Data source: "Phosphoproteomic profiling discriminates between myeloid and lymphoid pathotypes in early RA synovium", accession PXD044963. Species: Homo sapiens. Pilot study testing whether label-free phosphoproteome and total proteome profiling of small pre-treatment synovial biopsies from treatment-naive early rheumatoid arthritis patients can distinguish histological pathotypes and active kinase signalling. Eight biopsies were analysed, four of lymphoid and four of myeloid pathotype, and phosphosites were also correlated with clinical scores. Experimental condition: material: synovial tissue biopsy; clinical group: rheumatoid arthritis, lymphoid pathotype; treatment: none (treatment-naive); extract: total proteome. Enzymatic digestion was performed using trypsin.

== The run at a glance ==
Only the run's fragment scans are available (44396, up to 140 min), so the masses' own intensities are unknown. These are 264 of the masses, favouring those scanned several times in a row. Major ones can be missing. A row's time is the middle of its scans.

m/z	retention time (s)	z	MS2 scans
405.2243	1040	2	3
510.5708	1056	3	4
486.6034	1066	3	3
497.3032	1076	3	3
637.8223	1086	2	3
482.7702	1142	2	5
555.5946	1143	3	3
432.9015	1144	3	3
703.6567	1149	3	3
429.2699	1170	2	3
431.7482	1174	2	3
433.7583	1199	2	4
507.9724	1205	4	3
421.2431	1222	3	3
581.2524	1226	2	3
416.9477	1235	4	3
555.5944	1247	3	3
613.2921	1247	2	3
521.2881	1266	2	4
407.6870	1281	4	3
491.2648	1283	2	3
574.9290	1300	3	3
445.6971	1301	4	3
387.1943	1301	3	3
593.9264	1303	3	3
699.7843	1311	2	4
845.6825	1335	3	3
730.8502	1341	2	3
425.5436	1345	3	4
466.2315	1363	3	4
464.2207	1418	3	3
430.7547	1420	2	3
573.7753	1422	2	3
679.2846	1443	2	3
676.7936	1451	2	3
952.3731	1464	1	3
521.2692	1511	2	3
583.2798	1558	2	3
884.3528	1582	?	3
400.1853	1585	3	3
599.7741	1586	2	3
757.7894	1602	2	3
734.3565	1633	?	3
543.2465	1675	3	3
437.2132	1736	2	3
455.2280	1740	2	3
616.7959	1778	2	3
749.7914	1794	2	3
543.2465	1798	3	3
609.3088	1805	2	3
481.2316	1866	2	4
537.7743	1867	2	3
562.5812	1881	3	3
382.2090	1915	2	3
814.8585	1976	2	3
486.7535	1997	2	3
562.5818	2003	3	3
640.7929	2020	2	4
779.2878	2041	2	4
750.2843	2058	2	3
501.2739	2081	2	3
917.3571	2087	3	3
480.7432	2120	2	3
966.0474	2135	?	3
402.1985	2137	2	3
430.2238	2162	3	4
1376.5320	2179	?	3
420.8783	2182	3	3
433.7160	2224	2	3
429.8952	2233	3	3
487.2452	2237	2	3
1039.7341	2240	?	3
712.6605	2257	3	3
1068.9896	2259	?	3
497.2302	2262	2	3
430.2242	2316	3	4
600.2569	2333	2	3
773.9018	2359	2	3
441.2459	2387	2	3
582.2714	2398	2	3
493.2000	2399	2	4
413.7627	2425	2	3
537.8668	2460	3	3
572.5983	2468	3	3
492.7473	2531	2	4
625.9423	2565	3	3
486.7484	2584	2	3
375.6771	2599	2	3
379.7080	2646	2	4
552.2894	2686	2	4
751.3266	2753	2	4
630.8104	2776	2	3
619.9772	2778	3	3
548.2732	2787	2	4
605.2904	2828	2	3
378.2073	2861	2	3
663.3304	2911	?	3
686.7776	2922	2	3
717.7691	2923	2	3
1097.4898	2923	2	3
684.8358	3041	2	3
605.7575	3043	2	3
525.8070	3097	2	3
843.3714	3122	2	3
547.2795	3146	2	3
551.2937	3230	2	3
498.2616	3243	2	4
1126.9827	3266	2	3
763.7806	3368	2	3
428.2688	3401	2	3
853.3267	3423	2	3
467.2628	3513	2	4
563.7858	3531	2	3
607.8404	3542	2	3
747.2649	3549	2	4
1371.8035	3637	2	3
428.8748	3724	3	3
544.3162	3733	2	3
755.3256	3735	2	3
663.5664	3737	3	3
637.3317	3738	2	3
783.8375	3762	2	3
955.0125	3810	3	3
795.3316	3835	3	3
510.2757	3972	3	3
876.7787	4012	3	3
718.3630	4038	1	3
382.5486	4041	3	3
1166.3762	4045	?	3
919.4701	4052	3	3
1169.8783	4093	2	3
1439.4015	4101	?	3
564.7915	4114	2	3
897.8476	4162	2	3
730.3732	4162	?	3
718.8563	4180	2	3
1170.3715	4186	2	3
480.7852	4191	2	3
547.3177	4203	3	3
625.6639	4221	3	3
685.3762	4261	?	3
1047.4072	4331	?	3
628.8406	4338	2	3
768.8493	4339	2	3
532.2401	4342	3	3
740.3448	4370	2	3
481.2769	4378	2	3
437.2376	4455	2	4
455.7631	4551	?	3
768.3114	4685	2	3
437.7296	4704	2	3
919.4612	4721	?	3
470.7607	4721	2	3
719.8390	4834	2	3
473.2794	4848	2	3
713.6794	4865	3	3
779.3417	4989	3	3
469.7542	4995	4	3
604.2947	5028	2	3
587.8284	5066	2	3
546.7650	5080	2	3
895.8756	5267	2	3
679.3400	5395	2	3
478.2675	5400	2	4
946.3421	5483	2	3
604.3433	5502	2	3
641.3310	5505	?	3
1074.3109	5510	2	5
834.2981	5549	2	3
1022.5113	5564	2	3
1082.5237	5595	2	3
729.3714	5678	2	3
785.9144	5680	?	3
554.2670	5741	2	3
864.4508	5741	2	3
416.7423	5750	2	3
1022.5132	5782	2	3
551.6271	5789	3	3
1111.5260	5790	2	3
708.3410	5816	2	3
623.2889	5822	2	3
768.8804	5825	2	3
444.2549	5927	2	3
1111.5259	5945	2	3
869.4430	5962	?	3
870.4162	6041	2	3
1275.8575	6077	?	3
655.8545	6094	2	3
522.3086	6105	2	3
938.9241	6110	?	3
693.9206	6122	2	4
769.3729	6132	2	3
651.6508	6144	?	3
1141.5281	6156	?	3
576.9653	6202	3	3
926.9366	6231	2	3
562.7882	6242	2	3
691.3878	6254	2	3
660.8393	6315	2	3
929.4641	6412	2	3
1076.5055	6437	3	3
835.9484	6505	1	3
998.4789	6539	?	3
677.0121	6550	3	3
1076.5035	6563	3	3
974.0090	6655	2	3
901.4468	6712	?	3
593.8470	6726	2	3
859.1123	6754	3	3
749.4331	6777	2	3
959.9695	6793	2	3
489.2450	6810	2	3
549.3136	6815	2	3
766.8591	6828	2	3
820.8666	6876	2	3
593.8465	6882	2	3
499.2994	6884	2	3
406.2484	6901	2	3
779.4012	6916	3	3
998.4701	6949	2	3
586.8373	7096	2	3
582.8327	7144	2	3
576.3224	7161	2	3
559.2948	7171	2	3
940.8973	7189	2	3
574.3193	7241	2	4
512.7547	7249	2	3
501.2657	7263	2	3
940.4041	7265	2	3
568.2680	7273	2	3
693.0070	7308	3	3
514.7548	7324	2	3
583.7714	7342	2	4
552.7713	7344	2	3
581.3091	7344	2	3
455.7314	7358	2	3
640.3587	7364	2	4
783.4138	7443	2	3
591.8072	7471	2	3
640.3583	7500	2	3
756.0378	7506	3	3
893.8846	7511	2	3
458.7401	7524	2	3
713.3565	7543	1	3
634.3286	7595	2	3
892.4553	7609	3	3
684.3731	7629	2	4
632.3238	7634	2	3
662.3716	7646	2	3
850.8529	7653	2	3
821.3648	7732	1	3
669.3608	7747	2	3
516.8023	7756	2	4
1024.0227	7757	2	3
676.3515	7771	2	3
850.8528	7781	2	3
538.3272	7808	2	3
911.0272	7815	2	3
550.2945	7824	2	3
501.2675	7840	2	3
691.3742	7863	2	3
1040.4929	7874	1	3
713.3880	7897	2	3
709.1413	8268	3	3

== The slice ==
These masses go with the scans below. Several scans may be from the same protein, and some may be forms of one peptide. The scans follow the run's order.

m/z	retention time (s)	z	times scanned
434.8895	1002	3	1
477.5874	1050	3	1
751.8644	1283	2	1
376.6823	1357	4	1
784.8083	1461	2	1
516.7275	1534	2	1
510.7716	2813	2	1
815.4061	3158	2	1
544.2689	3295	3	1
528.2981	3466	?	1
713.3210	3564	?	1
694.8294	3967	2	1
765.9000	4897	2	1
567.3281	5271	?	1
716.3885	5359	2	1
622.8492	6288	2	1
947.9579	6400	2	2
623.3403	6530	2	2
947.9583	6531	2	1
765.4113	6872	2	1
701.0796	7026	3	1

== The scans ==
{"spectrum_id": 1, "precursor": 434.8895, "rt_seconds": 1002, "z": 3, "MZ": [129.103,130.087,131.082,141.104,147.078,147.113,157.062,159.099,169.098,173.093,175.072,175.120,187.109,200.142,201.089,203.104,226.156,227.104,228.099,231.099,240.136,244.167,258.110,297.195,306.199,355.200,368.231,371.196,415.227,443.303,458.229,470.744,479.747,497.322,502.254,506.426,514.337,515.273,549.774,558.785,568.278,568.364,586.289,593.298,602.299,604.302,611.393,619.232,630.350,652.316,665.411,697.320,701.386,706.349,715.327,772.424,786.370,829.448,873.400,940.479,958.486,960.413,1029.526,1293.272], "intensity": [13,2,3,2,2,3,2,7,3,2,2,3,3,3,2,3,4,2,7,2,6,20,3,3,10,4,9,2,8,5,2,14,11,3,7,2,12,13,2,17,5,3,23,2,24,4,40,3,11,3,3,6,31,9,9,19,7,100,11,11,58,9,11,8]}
Proposed sequence: VSSAEGAAKEEPK
Match confidence: 0.99
Alternatives: none close
Source protein: Non-histone chromosomal protein HMG-14 (HMGN1, P05114)
Identified fragments:
129.103 y(1)-18
130.087 y(1)-17
147.078 SS-28 internal
147.113 y(1)
157.062 SS-18 internal
169.098 b(2)-18
173.093 AE-28 internal
175.072 SS internal
187.109 b(2)
200.142 AK internal
201.089 AE internal
226.156 y(2)-18
227.104 EP internal
244.167 y(2)
258.110 AEG internal
355.200 y(3)-18
415.227 y(8)^2+
458.229 AKEE internal
470.744 y(9)-18^2+
479.747 y(9)^2+
502.254 y(4)
515.273 y(10)^2+
549.774 y(11)-18^2+
558.785 y(11)^2+
593.298 y(12)-18^2+
602.299 y(12)^2+
630.350 y(5)
701.386 y(6)
772.424 y(7)
829.448 y(8)
940.479 y(9)-18
958.486 y(9)
1029.526 y(10)

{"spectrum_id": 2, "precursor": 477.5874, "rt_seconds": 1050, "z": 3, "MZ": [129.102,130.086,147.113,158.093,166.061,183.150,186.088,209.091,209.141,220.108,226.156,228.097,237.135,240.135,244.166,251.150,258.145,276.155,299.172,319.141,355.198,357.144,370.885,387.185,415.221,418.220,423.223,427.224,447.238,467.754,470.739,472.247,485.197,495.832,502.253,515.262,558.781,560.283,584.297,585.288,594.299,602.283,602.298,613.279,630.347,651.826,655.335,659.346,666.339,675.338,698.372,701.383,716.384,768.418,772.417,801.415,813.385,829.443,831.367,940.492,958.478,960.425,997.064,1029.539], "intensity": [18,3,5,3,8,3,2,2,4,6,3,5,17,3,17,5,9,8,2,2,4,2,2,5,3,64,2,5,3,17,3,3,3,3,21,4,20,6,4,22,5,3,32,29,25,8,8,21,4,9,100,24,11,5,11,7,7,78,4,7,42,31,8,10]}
Compared with scan 1, this peptide measures about 128.09 Da heavier. The peaks in common include scan 1's y(7), y(8), y(8)^2+, y(9), y(10), y(10)^2+, y(11)^2+ and y(12)^2+.
Proposed sequence: KVSSAEGAAKEEPK
Match confidence: 0.99
Alternatives: none close
Source protein: Non-histone chromosomal protein HMG-14 (HMGN1, P05114)
Identified fragments:
129.102 y(1)-18
130.086 y(1)-17
147.113 y(1)
226.156 y(2)-18
237.135 b(5)^2+
240.135 KE-18 internal
244.166 y(2)
258.145 KE internal
355.198 y(3)-18
387.185 KEE internal
415.221 y(8)^2+
470.739 y(9)-18^2+
502.253 y(4)
515.262 y(10)^2+
558.781 y(11)^2+
584.297 b(6)-18
585.288 b(6)-17
594.299 b(12)^2+
602.298 y(12)^2+
630.347 y(5)
651.826 y(13)^2+
659.346 b(7)
701.383 y(6)
772.417 y(7)
801.415 b(9)
829.443 y(8)
940.492 y(9)-18
958.478 y(9)
1029.539 y(10)

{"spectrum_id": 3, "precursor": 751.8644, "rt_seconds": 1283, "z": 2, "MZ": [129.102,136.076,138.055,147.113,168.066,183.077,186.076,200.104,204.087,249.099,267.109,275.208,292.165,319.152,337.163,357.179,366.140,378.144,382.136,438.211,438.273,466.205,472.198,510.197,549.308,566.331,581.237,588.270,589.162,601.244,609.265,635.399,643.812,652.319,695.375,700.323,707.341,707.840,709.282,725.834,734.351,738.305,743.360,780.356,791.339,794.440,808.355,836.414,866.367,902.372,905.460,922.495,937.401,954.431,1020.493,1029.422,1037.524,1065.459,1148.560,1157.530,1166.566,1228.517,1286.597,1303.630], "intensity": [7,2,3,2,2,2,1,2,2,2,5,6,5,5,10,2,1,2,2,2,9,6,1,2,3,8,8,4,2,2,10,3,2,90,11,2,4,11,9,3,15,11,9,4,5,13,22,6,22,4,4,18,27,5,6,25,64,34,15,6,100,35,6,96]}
Proposed sequence: AQHEDQVEQYKK
Match confidence: 0.99
Alternatives: none close
Source protein: Prelamin-A/C (LMNA, P02545)
Identified fragments:
129.102 y(1)-18
136.076 Imm-Y
147.113 y(1)
183.077 b(2)-17
200.104 b(2)
249.099 HE-18 internal
267.109 HE internal
275.208 y(2)
292.165 YK internal
319.152 b(3)-18
337.163 b(3)
357.179 QVE internal
382.136 HED internal
438.211 a(4)
438.273 y(3)
466.205 b(4)
510.197 QHED internal
549.308 y(4)-17
566.331 y(4)
581.237 b(5)
643.812 y(10)-17^2+
652.319 y(10)^2+
695.375 y(5)
707.341 y(11)-18^2+
707.840 y(11)-17^2+
709.282 b(6)
743.360 p-17^2+
791.339 b(7)-17
794.440 y(6)
808.355 b(7)
905.460 y(7)-17
922.495 y(7)
937.401 b(8)
1020.493 y(8)-17
1037.524 y(8)
1065.459 b(9)
1148.560 y(9)-18
1166.566 y(9)
1228.517 b(10)
1286.597 y(10)-17
1303.630 y(10)

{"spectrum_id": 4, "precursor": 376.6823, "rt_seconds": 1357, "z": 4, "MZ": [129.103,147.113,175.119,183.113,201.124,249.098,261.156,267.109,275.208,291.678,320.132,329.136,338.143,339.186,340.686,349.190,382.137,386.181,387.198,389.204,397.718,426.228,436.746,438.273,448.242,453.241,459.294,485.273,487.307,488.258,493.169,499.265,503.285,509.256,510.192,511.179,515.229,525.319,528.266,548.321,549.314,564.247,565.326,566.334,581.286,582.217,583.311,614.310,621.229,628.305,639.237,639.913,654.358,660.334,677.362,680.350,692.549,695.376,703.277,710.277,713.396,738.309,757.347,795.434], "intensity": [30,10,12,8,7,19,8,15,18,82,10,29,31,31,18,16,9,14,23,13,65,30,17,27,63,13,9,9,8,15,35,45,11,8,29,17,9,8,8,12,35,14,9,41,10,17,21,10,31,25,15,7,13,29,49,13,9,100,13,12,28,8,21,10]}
Against scan 3, this peptide measures about 0.99 Da heavier. The peaks in common include scan 3's y(1), y(2), y(3), y(4) and y(5). Shifted by that mass: scan 3's b(3) to 338.143, b(5) to 582.217, b(6) to 710.277.
Proposed sequence: AQ(deam)HEDQVEQYKK
Match confidence: 0.90
Alternatives: none close
Source protein: Prelamin-A/C (LMNA, P02545)
Identified fragments:
129.103 y(1)-18
147.113 y(1)
275.208 y(2)
320.132 b(3)-18
338.143 b(3)
339.186 y(5)-18^2+
382.137 HED internal
397.718 y(6)^2+
438.273 y(3)
453.241 y(7)-17^2+
510.192 HEDQ internal
511.179 Q(deam)HED internal
548.321 y(4)-18
566.334 y(4)
582.217 b(5)
677.362 y(5)-18
695.376 y(5)
710.277 b(6)

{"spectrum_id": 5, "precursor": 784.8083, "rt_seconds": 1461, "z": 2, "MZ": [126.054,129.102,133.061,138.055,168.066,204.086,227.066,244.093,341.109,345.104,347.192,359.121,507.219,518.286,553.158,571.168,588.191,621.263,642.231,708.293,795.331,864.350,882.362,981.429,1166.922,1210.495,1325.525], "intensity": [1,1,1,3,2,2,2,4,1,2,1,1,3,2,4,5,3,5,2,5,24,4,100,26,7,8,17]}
Proposed sequence: DQDNDVSSSNC(cam)AEK
Match confidence: 0.99
Alternatives: none close
Source protein: Ficolin-1 (FCN1, O00602)
Identified fragments:
129.102 y(1)-18
227.066 b(2)-17
244.093 b(2)
341.109 b(3)-18
345.104 DND internal
347.192 y(3)
359.121 b(3)
507.219 y(4)
571.168 b(5)-17
588.191 b(5)
621.263 y(5)
708.293 y(6)
795.331 y(7)
864.350 y(8)-18
882.362 y(8)
981.429 y(9)
1210.495 y(11)
1325.525 y(12)

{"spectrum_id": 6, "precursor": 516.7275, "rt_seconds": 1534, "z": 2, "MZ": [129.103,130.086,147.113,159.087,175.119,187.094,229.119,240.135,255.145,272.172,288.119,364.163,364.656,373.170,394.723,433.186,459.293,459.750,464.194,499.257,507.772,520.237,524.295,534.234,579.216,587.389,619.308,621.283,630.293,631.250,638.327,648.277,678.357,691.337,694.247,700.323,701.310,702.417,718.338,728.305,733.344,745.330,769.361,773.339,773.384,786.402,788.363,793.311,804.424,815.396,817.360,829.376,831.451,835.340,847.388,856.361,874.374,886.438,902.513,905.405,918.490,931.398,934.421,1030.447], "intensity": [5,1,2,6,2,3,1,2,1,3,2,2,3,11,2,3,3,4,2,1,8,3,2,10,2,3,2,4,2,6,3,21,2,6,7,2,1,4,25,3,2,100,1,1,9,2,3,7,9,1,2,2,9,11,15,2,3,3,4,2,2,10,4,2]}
Proposed sequence: (pyro)-QKVDDC(cam)ER
Match confidence: 0.90
Alternatives: none close
Source protein: Rab GTPase-activating protein 1 (RABGAP1, Q9Y3P9)
Identified fragments:
175.119 y(1)
240.135 b(2)
464.194 y(3)
579.216 y(4)
694.247 y(5)
793.311 y(6)

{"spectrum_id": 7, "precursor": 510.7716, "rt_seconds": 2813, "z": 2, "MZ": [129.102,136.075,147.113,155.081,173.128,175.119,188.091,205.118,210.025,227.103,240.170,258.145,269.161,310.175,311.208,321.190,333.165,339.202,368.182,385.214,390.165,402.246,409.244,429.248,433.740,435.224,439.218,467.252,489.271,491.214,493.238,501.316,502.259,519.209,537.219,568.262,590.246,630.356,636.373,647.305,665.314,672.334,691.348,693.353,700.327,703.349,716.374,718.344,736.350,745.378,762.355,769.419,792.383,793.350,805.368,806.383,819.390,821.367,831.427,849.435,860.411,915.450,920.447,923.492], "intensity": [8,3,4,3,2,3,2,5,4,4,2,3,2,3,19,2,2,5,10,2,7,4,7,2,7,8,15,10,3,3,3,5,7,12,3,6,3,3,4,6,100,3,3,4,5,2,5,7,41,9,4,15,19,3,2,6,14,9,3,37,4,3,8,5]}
Proposed sequence: (carb)-KLAPEYEK
Match confidence: 0.90
Alternatives: none close
Source protein: Protein disulfide-isomerase A4 (PDIA4, P13667)
Identified fragments:
129.102 y(1)-18
136.075 Imm-Y
147.113 y(1)
227.103 PE internal
258.145 y(2)-18
339.202 b(3)-17
390.165 PEY internal
439.218 y(3)
502.259 p-17^2+
519.209 PEYE internal
568.262 y(4)
647.305 y(5)-18
665.314 y(5)
718.344 y(6)-18
736.350 y(6)
831.427 y(7)-18
849.435 y(7)

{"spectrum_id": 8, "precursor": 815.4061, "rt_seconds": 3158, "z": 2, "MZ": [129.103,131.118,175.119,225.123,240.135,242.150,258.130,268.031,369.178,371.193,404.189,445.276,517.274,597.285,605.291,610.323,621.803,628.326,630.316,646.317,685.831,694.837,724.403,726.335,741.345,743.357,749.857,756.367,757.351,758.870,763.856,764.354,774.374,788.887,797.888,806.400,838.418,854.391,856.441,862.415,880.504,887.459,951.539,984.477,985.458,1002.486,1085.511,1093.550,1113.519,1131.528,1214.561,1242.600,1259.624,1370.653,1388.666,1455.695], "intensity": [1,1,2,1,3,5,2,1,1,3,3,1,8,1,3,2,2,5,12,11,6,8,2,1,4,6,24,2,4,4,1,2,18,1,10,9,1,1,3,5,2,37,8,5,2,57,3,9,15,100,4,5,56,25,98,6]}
Proposed sequence: LQEKEDLQELNDR
Match confidence: 0.99
Alternatives: none close
Source protein: Prelamin-A/C (LMNA, P02545)
Identified fragments:
175.119 y(1)
225.123 b(2)-17
242.150 b(2)
371.193 b(3)
404.189 y(3)
517.274 y(4)
610.323 b(5)-18
621.803 y(10)-17^2+
628.326 b(5)
630.316 y(10)^2+
646.317 y(5)
685.831 y(11)-18^2+
694.837 y(11)^2+
726.335 b(6)-17
743.357 b(6)
749.857 y(12)-18^2+
756.367 y(6)-18
757.351 y(6)-17
758.870 y(12)^2+
774.374 y(6)
806.400 p-18^2+
856.441 b(7)
887.459 y(7)
984.477 y(8)-18
985.458 y(8)-17
1002.486 y(8)
1113.519 y(9)-18
1131.528 y(9)
1242.600 y(10)-17
1259.624 y(10)
1370.653 y(11)-18
1388.666 y(11)
1455.695 b(12)

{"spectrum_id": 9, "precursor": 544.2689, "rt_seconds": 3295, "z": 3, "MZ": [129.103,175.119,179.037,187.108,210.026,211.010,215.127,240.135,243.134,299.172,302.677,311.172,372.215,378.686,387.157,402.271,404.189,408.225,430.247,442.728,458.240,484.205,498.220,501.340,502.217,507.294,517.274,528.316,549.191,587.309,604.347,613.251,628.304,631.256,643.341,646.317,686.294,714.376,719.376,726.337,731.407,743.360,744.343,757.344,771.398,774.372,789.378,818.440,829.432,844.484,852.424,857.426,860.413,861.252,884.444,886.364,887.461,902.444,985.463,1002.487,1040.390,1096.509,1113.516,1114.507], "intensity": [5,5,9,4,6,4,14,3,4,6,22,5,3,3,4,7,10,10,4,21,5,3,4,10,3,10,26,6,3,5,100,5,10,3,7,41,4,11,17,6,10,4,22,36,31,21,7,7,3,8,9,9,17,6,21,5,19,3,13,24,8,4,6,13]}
Against scan 8, this peptide measures about 0.99 Da heavier. The peaks in common include scan 8's y(1), y(3), y(4), y(5), y(6), y(7) and y(8). Moved by the same mass: that scan's b(2) to 243.134, b(6) to 744.343, b(7) to 857.426.
Proposed sequence: LQ(deam)EKEDLQELNDR
Match confidence: 0.98
Alternatives: none close
Source protein: Prelamin-A/C (LMNA, P02545)
Identified fragments:
175.119 y(1)
243.134 b(2)
378.686 y(6)-18^2+
404.189 y(3)
502.217 EKED internal
517.274 y(4)
628.304 y(5)-18
646.317 y(5)
726.337 b(6)-18
744.343 b(6)
757.344 y(6)-17
774.372 y(6)
829.432 a(7)
857.426 b(7)
887.461 y(7)
985.463 y(8)-17
1002.487 y(8)
1096.509 b(9)-18
1113.516 y(9)-18

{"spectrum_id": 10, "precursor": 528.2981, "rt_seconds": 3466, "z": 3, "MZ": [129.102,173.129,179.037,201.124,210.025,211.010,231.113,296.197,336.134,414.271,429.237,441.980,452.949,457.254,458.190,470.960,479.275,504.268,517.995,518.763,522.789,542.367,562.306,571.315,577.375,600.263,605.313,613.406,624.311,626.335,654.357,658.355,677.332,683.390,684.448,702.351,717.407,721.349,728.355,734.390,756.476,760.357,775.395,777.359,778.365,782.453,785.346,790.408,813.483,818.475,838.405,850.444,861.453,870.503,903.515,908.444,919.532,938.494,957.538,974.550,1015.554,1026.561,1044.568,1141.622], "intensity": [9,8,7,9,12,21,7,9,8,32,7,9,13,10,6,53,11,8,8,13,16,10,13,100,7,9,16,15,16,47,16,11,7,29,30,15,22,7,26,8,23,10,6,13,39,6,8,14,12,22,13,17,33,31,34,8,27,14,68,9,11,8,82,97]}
Proposed sequence: LSLQPSSGEAAKPLGK
Match confidence: 0.99
Alternatives: none close
Source protein: Pro-interleukin-16 (IL16, Q14005)
Identified fragments:
129.102 y(1)-18
173.129 a(2)
201.124 b(2)
296.197 b(3)-18
414.271 y(4)
458.190 PSSGE internal
479.275 y(10)^2+
522.789 y(11)^2+
542.367 y(5)
562.306 y(12)-18^2+
571.315 y(12)^2+
613.406 y(6)
626.335 y(13)-18^2+
684.448 y(7)
813.483 y(8)
870.503 y(9)
957.538 y(10)
1026.561 y(11)-18
1044.568 y(11)
1141.622 y(12)

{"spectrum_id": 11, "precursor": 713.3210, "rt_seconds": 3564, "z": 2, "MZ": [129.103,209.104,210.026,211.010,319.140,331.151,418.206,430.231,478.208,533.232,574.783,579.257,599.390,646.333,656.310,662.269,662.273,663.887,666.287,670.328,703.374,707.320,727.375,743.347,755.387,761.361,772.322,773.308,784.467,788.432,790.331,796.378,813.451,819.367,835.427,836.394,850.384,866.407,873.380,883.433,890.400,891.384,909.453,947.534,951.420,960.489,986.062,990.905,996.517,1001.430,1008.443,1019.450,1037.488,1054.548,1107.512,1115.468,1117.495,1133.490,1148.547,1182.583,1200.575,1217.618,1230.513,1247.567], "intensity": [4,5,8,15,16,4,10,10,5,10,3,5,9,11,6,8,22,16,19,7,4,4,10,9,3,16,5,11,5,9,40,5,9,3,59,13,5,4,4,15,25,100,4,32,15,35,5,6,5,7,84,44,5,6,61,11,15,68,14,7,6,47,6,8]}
Proposed sequence: NGFVGDGISTC(cam)NGK
Match confidence: 0.90
Alternatives: none close
Source protein: Stabilin-1 (STAB1, Q9NY15)
Identified fragments:
129.103 y(1)-18
319.140 b(3)
418.206 b(4)
478.208 y(4)
579.257 y(5)
656.310 y(13)^2+
666.287 y(6)
761.361 y(7)-18
819.367 y(8)-17
836.394 y(8)
951.420 y(9)
1008.443 y(10)
1107.512 y(11)

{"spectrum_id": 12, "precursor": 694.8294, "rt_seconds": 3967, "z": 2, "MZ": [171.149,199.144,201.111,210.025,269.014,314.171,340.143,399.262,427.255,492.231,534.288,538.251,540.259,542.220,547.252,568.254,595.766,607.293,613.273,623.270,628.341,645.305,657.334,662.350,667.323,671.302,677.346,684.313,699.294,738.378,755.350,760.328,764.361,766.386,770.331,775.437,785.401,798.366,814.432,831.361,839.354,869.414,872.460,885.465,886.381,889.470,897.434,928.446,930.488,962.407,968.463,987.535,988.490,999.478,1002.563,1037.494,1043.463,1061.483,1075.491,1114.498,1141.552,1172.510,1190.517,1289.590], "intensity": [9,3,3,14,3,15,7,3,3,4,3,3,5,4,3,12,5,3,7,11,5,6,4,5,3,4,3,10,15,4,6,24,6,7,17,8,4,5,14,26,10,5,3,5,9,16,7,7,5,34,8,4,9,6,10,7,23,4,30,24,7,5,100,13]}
Proposed sequence: VVDLMAHMASK(cm)E
Match confidence: 0.75
Alternatives: none close
Source protein: Glyceraldehyde-3-phosphate dehydrogenase (GAPDH, P04406), if the peptide is right
Identified fragments:
171.149 a(2)
199.144 b(2)
314.171 b(3)
340.143 MAH internal
399.262 a(4)
427.255 b(4)
492.231 y(4)
538.251 y(9)^2+
595.766 y(10)^2+
623.270 y(5)
645.305 y(11)^2+
760.328 y(6)
766.386 b(7)
831.361 y(7)
897.434 b(8)
962.407 y(8)
968.463 b(9)
1037.494 b(10)-18
1075.491 y(9)
1172.510 y(10)-18
1190.517 y(10)
1289.590 y(11)

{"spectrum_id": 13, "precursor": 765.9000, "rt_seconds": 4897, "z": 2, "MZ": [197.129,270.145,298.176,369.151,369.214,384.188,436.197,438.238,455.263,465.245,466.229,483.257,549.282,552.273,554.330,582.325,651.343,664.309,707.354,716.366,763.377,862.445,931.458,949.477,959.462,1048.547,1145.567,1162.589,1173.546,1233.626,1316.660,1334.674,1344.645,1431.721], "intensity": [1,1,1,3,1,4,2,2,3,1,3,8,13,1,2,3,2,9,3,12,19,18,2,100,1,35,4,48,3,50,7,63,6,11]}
Proposed sequence: VPTANVSVVDLTC(cam)R
Match confidence: 0.99
Alternatives: none close
Source protein: Glyceraldehyde-3-phosphate dehydrogenase (GAPDH, P04406)
Identified fragments:
197.129 b(2)
270.145 PTA internal
298.176 b(3)
369.214 b(4)
384.188 PTAN internal
436.197 y(3)
455.263 a(5)
465.245 b(5)-18
466.229 b(5)-17
483.257 b(5)
549.282 y(4)
554.330 a(6)
582.325 b(6)
651.343 b(7)-18
664.309 y(5)
716.366 y(13)^2+
763.377 y(6)
862.445 y(7)
931.458 y(8)-18
949.477 y(8)
1048.547 y(9)
1145.567 y(10)-17
1162.589 y(10)
1233.626 y(11)
1316.660 y(12)-18
1334.674 y(12)
1431.721 y(13)

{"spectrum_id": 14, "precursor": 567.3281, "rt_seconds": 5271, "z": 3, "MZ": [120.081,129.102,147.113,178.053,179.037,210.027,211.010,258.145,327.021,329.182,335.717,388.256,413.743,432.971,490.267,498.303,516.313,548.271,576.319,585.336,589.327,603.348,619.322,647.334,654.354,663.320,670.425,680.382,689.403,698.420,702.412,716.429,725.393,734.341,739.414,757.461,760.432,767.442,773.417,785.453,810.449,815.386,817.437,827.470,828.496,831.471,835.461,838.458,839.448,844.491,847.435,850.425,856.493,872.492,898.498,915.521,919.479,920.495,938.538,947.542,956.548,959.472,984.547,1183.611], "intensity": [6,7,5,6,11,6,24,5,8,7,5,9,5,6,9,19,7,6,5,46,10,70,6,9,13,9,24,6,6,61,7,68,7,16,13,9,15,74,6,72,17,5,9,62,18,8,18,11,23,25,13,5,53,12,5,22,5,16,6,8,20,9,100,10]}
Proposed sequence: IRIDSLSAQLSQLQK
Match confidence: 0.99
Alternatives: none close
Source protein: Prelamin-A/C (LMNA, P02545)
Identified fragments:
129.102 y(1)-18
147.113 y(1)
258.145 y(2)-17
329.182 QLS internal
388.256 y(3)
413.743 y(7)-18^2+
498.303 b(4)
516.313 y(4)
585.336 b(5)
603.348 y(5)
670.425 a(6)
698.420 b(6)
716.429 y(6)
757.461 a(7)
767.442 b(7)-18
785.453 b(7)
827.470 y(7)-17
828.496 a(8)
844.491 y(7)
856.493 b(8)
898.498 y(8)-17
915.521 y(8)
956.548 a(9)
984.547 b(9)

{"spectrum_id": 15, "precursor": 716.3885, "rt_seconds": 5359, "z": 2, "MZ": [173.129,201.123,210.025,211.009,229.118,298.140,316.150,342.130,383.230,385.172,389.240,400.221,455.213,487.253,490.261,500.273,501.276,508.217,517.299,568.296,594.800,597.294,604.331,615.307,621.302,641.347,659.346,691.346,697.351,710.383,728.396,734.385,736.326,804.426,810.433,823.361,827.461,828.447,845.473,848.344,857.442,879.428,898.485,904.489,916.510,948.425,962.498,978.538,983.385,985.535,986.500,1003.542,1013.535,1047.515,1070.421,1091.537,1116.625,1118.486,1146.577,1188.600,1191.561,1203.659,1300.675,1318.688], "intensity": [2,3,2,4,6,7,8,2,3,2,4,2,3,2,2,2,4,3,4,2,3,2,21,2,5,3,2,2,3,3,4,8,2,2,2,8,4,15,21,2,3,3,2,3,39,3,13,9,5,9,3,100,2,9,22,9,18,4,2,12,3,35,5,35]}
Proposed sequence: IDSLSAQLSQLQ(deam)K
Match confidence: 0.95
Alternatives: none close
Source protein: Prelamin-A/C (LMNA, P02545)
Identified fragments:
201.123 a(2)
229.118 b(2)
298.140 b(3)-18
316.150 b(3)
389.240 y(3)
400.221 LSAQ internal
500.273 y(4)-17
517.299 y(4)
604.331 y(5)
697.351 b(7)-18
810.433 b(8)-18
827.461 y(7)-18
828.447 b(8)
845.473 y(7)
916.510 y(8)
985.535 y(9)-18
1003.542 y(9)
1116.625 y(10)
1203.659 y(11)
1300.675 y(12)-18
1318.688 y(12)

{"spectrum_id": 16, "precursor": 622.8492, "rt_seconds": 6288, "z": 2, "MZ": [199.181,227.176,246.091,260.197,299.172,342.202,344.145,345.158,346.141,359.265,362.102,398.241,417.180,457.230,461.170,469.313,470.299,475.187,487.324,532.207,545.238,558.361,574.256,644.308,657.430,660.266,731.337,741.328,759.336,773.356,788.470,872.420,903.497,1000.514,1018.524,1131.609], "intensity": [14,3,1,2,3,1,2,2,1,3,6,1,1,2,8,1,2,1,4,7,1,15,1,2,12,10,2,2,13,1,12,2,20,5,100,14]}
Proposed sequence: LIDDMVAQVLK
Match confidence: 0.99
Alternatives: none close
Source protein: Isocitrate dehydrogenase [NADP], mitochondrial (IDH2, P48735)
Identified fragments:
199.181 a(2)
227.176 b(2)
260.197 y(2)
299.172 VAQ internal
342.202 b(3)
344.145 IDD internal
346.141 DMV internal
359.265 y(3)
362.102 DDM internal
398.241 VAQV internal
417.180 DMVA internal
457.230 b(4)
461.170 DDMV internal
469.313 y(4)-18
470.299 y(4)-17
475.187 IDDM internal
487.324 y(4)
558.361 y(5)
657.430 y(6)
788.470 y(7)
903.497 y(8)
1000.514 y(9)-18
1018.524 y(9)
1131.609 y(10)

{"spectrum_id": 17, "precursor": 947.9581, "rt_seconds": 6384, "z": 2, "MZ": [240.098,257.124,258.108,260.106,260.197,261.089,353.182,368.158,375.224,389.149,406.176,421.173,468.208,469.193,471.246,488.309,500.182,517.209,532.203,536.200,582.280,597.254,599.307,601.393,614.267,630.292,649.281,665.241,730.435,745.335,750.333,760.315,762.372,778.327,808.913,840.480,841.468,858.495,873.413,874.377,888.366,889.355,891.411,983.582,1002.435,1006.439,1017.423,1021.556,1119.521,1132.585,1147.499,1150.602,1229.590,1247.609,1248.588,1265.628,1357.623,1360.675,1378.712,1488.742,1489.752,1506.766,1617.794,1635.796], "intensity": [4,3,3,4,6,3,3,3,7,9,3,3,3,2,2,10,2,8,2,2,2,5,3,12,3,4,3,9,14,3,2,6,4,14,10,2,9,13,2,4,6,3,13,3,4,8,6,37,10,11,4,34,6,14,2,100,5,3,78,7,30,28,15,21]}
Proposed sequence: MQ(deam)QQLDEYQELLDIK
Match confidence: 0.50
Alternatives: MQQ(deam)QLDEYQELLDIK (prob. 0.50)
Source protein: Prelamin-A/C (LMNA, P02545)
Identified fragments (first sequence):
257.124 QQ internal
258.108 Q(deam)Q internal
260.197 y(2)
261.089 b(2)
375.224 y(3)
389.149 b(3)
421.173 EYQ internal
471.246 ELLD internal
488.309 y(4)
500.182 b(4)-17
517.209 b(4)
536.200 DEYQ internal
601.393 y(5)
630.292 b(5)
730.435 y(6)
808.913 y(13)-18^2+
840.480 y(7)-18
841.468 y(7)-17
858.495 y(7)
1021.556 y(8)
1132.585 y(9)-18
1150.602 y(9)
1247.609 y(10)-18
1265.628 y(10)
1378.712 y(11)
1489.752 y(12)-17
1506.766 y(12)
1617.794 y(13)-17

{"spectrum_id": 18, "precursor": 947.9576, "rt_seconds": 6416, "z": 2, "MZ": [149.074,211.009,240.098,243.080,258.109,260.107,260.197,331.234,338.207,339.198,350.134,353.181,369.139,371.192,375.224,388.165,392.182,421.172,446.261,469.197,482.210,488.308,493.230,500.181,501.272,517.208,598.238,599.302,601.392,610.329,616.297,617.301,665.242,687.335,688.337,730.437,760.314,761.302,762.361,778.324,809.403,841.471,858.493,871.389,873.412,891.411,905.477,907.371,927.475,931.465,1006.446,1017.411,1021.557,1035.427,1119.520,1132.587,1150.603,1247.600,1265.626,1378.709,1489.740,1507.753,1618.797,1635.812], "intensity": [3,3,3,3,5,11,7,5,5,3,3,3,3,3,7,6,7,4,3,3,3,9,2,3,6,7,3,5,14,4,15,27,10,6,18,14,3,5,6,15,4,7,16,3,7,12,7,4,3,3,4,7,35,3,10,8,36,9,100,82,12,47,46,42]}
Proposed sequence: MQQQ(deam)LDEYQELLDIK
Match confidence: 0.99
Alternatives: none close
Source protein: Prelamin-A/C (LMNA, P02545)
Identified fragments:
243.080 b(2)-17
258.109 QQ(deam) internal
260.107 b(2)
260.197 y(2)
371.192 QQ(deam)L internal
375.224 y(3)
388.165 b(3)
421.172 EYQ internal
488.308 y(4)
500.181 b(4)-17
517.208 b(4)
601.392 y(5)
730.437 y(6)
809.403 y(13)-18^2+
841.471 y(7)-17
858.493 y(7)
1021.557 y(8)
1132.587 y(9)-18
1150.603 y(9)
1265.626 y(10)
1378.709 y(11)
1489.740 y(12)-18
1507.753 y(12)
1618.797 y(13)-17
1635.812 y(13)

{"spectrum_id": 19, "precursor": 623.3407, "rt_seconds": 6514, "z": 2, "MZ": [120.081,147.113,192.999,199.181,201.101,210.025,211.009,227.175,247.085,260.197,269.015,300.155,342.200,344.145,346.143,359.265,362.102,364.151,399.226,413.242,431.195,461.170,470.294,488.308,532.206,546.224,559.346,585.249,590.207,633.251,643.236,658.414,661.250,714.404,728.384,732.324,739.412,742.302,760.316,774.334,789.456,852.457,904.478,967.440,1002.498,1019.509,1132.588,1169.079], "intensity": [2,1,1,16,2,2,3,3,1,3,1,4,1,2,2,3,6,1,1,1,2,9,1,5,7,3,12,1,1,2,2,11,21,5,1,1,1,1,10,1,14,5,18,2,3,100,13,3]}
Against scan 16, the neutral mass is about 0.98 Da heavier. The peaks in common include scan 16's b(2), b(3), y(2) and y(3). Shifted by that mass: scan 16's y(4) to 488.308, y(5) to 559.346, y(6) to 658.414, y(7) to 789.456, y(8) to 904.478.
Proposed sequence: LIDDMVAQ(deam)VLK
Match confidence: 0.99
Alternatives: none close
Source protein: Isocitrate dehydrogenase [NADP], mitochondrial (IDH2, P48735)
Identified fragments:
147.113 y(1)
199.181 a(2)
227.175 b(2)
260.197 y(2)
300.155 VAQ(deam) internal
342.200 b(3)
344.145 IDD internal
346.143 DMV internal
359.265 y(3)
362.102 DDM internal
399.226 VAQ(deam)V internal
413.242 AQ(deam)VL internal
431.195 MVAQ(deam) internal
461.170 DDMV internal
470.294 y(4)-18
488.308 y(4)
559.346 y(5)
658.414 y(6)
789.456 y(7)
904.478 y(8)
1019.509 y(9)
1132.588 y(10)

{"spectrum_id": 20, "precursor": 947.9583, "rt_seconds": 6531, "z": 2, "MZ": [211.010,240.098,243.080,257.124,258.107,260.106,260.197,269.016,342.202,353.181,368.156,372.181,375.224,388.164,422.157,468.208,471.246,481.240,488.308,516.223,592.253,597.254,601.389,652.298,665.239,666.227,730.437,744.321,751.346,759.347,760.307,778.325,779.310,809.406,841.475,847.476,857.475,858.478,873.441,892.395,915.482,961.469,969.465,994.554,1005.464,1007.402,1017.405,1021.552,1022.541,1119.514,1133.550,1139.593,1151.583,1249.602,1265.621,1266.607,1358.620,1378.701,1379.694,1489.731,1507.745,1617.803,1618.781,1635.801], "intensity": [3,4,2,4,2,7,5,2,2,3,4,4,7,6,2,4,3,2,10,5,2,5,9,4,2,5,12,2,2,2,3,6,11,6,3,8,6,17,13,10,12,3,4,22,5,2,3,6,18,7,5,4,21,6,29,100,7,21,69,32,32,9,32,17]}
Same precursor as scan 18, but 2 min later. A modification may sit on another residue here, which would move the fragments between the two sites. Recurring here: scan 18's b(3), y(2), y(3), y(4), y(5), y(6), y(12) and y(13).
Proposed sequence: MQQQLDEYQ(deam)ELLDIK
Match confidence: 0.85
Alternatives: none close
Source protein: Prelamin-A/C (LMNA, P02545)
Identified fragments:
243.080 b(2)-17
257.124 QQ internal
260.106 b(2)
260.197 y(2)
342.202 LLD internal
375.224 y(3)
388.164 b(3)
422.157 EYQ(deam) internal
471.246 ELLD internal
488.308 y(4)
516.223 b(4)
601.389 y(5)
730.437 y(6)
809.406 y(13)-18^2+
841.475 y(7)-18
873.441 y(14)-18^2+
1022.541 y(8)
1151.583 y(9)
1266.607 y(10)
1379.694 y(11)
1489.731 y(12)-18
1507.745 y(12)
1617.803 y(13)-18
1618.781 y(13)-17
1635.801 y(13)

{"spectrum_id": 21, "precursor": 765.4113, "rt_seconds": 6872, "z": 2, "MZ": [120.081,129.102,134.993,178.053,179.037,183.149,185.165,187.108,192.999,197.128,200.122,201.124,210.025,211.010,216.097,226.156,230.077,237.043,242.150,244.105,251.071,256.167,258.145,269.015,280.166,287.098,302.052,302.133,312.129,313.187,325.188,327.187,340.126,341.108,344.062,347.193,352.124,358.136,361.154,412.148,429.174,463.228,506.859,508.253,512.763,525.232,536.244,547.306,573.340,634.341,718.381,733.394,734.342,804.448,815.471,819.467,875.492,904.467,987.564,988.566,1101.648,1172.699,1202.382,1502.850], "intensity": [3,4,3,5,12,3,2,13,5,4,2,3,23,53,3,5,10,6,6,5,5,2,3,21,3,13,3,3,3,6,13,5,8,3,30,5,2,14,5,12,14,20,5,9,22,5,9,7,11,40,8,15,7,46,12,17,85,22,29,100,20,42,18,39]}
Proposed sequence: NDGAAILAAVSSIAQ(deam)K
Match confidence: 0.98
Alternatives: none close
Source protein: NADH-ubiquinone oxidoreductase 75 kDa subunit, mitochondrial (NDUFS1, P28331)
Identified fragments:
129.102 y(1)-18
187.108 VS internal
201.124 SI internal
230.077 b(2)
242.150 AAV internal
256.167 AAI internal
258.145 y(2)-18
287.098 b(3)
313.187 GAAI internal
340.126 b(4)-18
341.108 b(4)-17
347.193 y(3)
358.136 b(4)
412.148 b(5)-17
429.174 b(5)
525.232 b(6)-17
547.306 y(5)
634.341 y(6)
804.448 y(8)
875.492 y(9)
988.566 y(10)
1101.648 y(11)
1172.699 y(12)

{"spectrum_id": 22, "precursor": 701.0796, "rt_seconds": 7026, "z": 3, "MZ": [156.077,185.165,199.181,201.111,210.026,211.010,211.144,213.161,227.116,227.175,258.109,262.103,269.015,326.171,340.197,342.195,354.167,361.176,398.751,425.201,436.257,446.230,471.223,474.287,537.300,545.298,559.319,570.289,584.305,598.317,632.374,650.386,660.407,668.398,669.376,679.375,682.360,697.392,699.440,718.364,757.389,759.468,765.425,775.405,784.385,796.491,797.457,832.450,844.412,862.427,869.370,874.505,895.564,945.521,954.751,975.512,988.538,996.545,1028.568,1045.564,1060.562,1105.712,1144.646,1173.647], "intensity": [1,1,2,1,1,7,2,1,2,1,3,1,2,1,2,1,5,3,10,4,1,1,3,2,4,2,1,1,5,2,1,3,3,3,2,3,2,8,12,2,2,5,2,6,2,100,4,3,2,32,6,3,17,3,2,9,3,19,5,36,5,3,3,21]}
Proposed sequence: LVNQQ(deam)LLADPLVPPQLTIK
Match confidence: 0.40
Alternatives: LVNQ(deam)QLLADPLVPPQLTIK (prob. 0.30); LVN(deam)QQLLADPLVPPQLTIK (prob. 0.20)
Source protein: NADH-ubiquinone oxidoreductase 75 kDa subunit, mitochondrial (NDUFS1, P28331)
Identified fragments (first sequence):
185.165 a(2)
199.181 LL-28 internal
211.144 PL internal
213.161 b(2)
227.175 LL internal
258.109 QQ(deam) internal
326.171 DPL internal
398.751 y(7)^2+
436.257 PPQL internal
471.223 VNQQ(deam) internal
584.305 b(5)
632.374 PLVPPQ internal
650.386 PPQLTI internal
679.375 b(6)-18
697.392 b(6)
699.440 y(6)
759.468 y(14)^2+
796.491 y(7)
895.564 y(8)
996.545 b(9)
1105.712 y(10)

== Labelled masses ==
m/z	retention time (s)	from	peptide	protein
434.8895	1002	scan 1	VSSAEGAAKEEPK	HMGN1
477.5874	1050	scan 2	KVSSAEGAAKEEPK	HMGN1
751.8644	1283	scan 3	AQHEDQVEQYKK	LMNA
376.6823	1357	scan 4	AQ(deam)HEDQVEQYKK	LMNA
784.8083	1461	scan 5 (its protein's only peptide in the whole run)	DQDNDVSSSNC(cam)AEK	FCN1 (rests on one peptide)
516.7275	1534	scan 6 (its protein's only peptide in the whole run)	(pyro)-QKVDDC(cam)ER	RABGAP1 (rests on one peptide)
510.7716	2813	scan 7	(carb)-KLAPEYEK	PDIA4
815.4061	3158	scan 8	LQEKEDLQELNDR	LMNA
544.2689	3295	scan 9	LQ(deam)EKEDLQELNDR	LMNA
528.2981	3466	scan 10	LSLQPSSGEAAKPLGK	IL16
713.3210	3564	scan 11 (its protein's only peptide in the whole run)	NGFVGDGISTC(cam)NGK	STAB1 (rests on one peptide)
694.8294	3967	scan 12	VVDLMAHMASK(cm)E (uncertain)	GAPDH, if the peptide is right
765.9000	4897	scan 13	VPTANVSVVDLTC(cam)R	GAPDH
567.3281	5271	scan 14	IRIDSLSAQLSQLQK	LMNA
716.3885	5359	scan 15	IDSLSAQLSQLQ(deam)K	LMNA
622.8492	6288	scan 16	LIDDMVAQVLK	IDH2
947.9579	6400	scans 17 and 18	MQQQ(deam)LDEYQELLDIK	LMNA
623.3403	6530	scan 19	LIDDMVAQ(deam)VLK	IDH2
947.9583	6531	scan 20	MQQQLDEYQ(deam)ELLDIK	LMNA
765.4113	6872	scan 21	NDGAAILAAVSSIAQ(deam)K	NDUFS1
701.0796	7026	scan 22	LVNQQ(deam)LLADPLVPPQLTIK (site uncertain)	NDUFS1

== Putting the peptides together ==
- Scans 1 and 2: 2 peptides of Non-histone chromosomal protein HMG-14 (HMGN1, P05114). These scans cover residues 5-18 of its 100 residues.
- Scans 3, 4, 8, 9, 14, 15, 17, 18 and 20: 5 peptides of Prelamin-A/C (LMNA, P02545). These scans cover residues 29-41, 250-261, 297-311 and 352-366 of its 664 residues.
- Scans 21 and 22: 2 peptides of NADH-ubiquinone oxidoreductase 75 kDa subunit, mitochondrial (NDUFS1, P28331). These scans cover residues 484-499 and 674-692 of its 727 residues.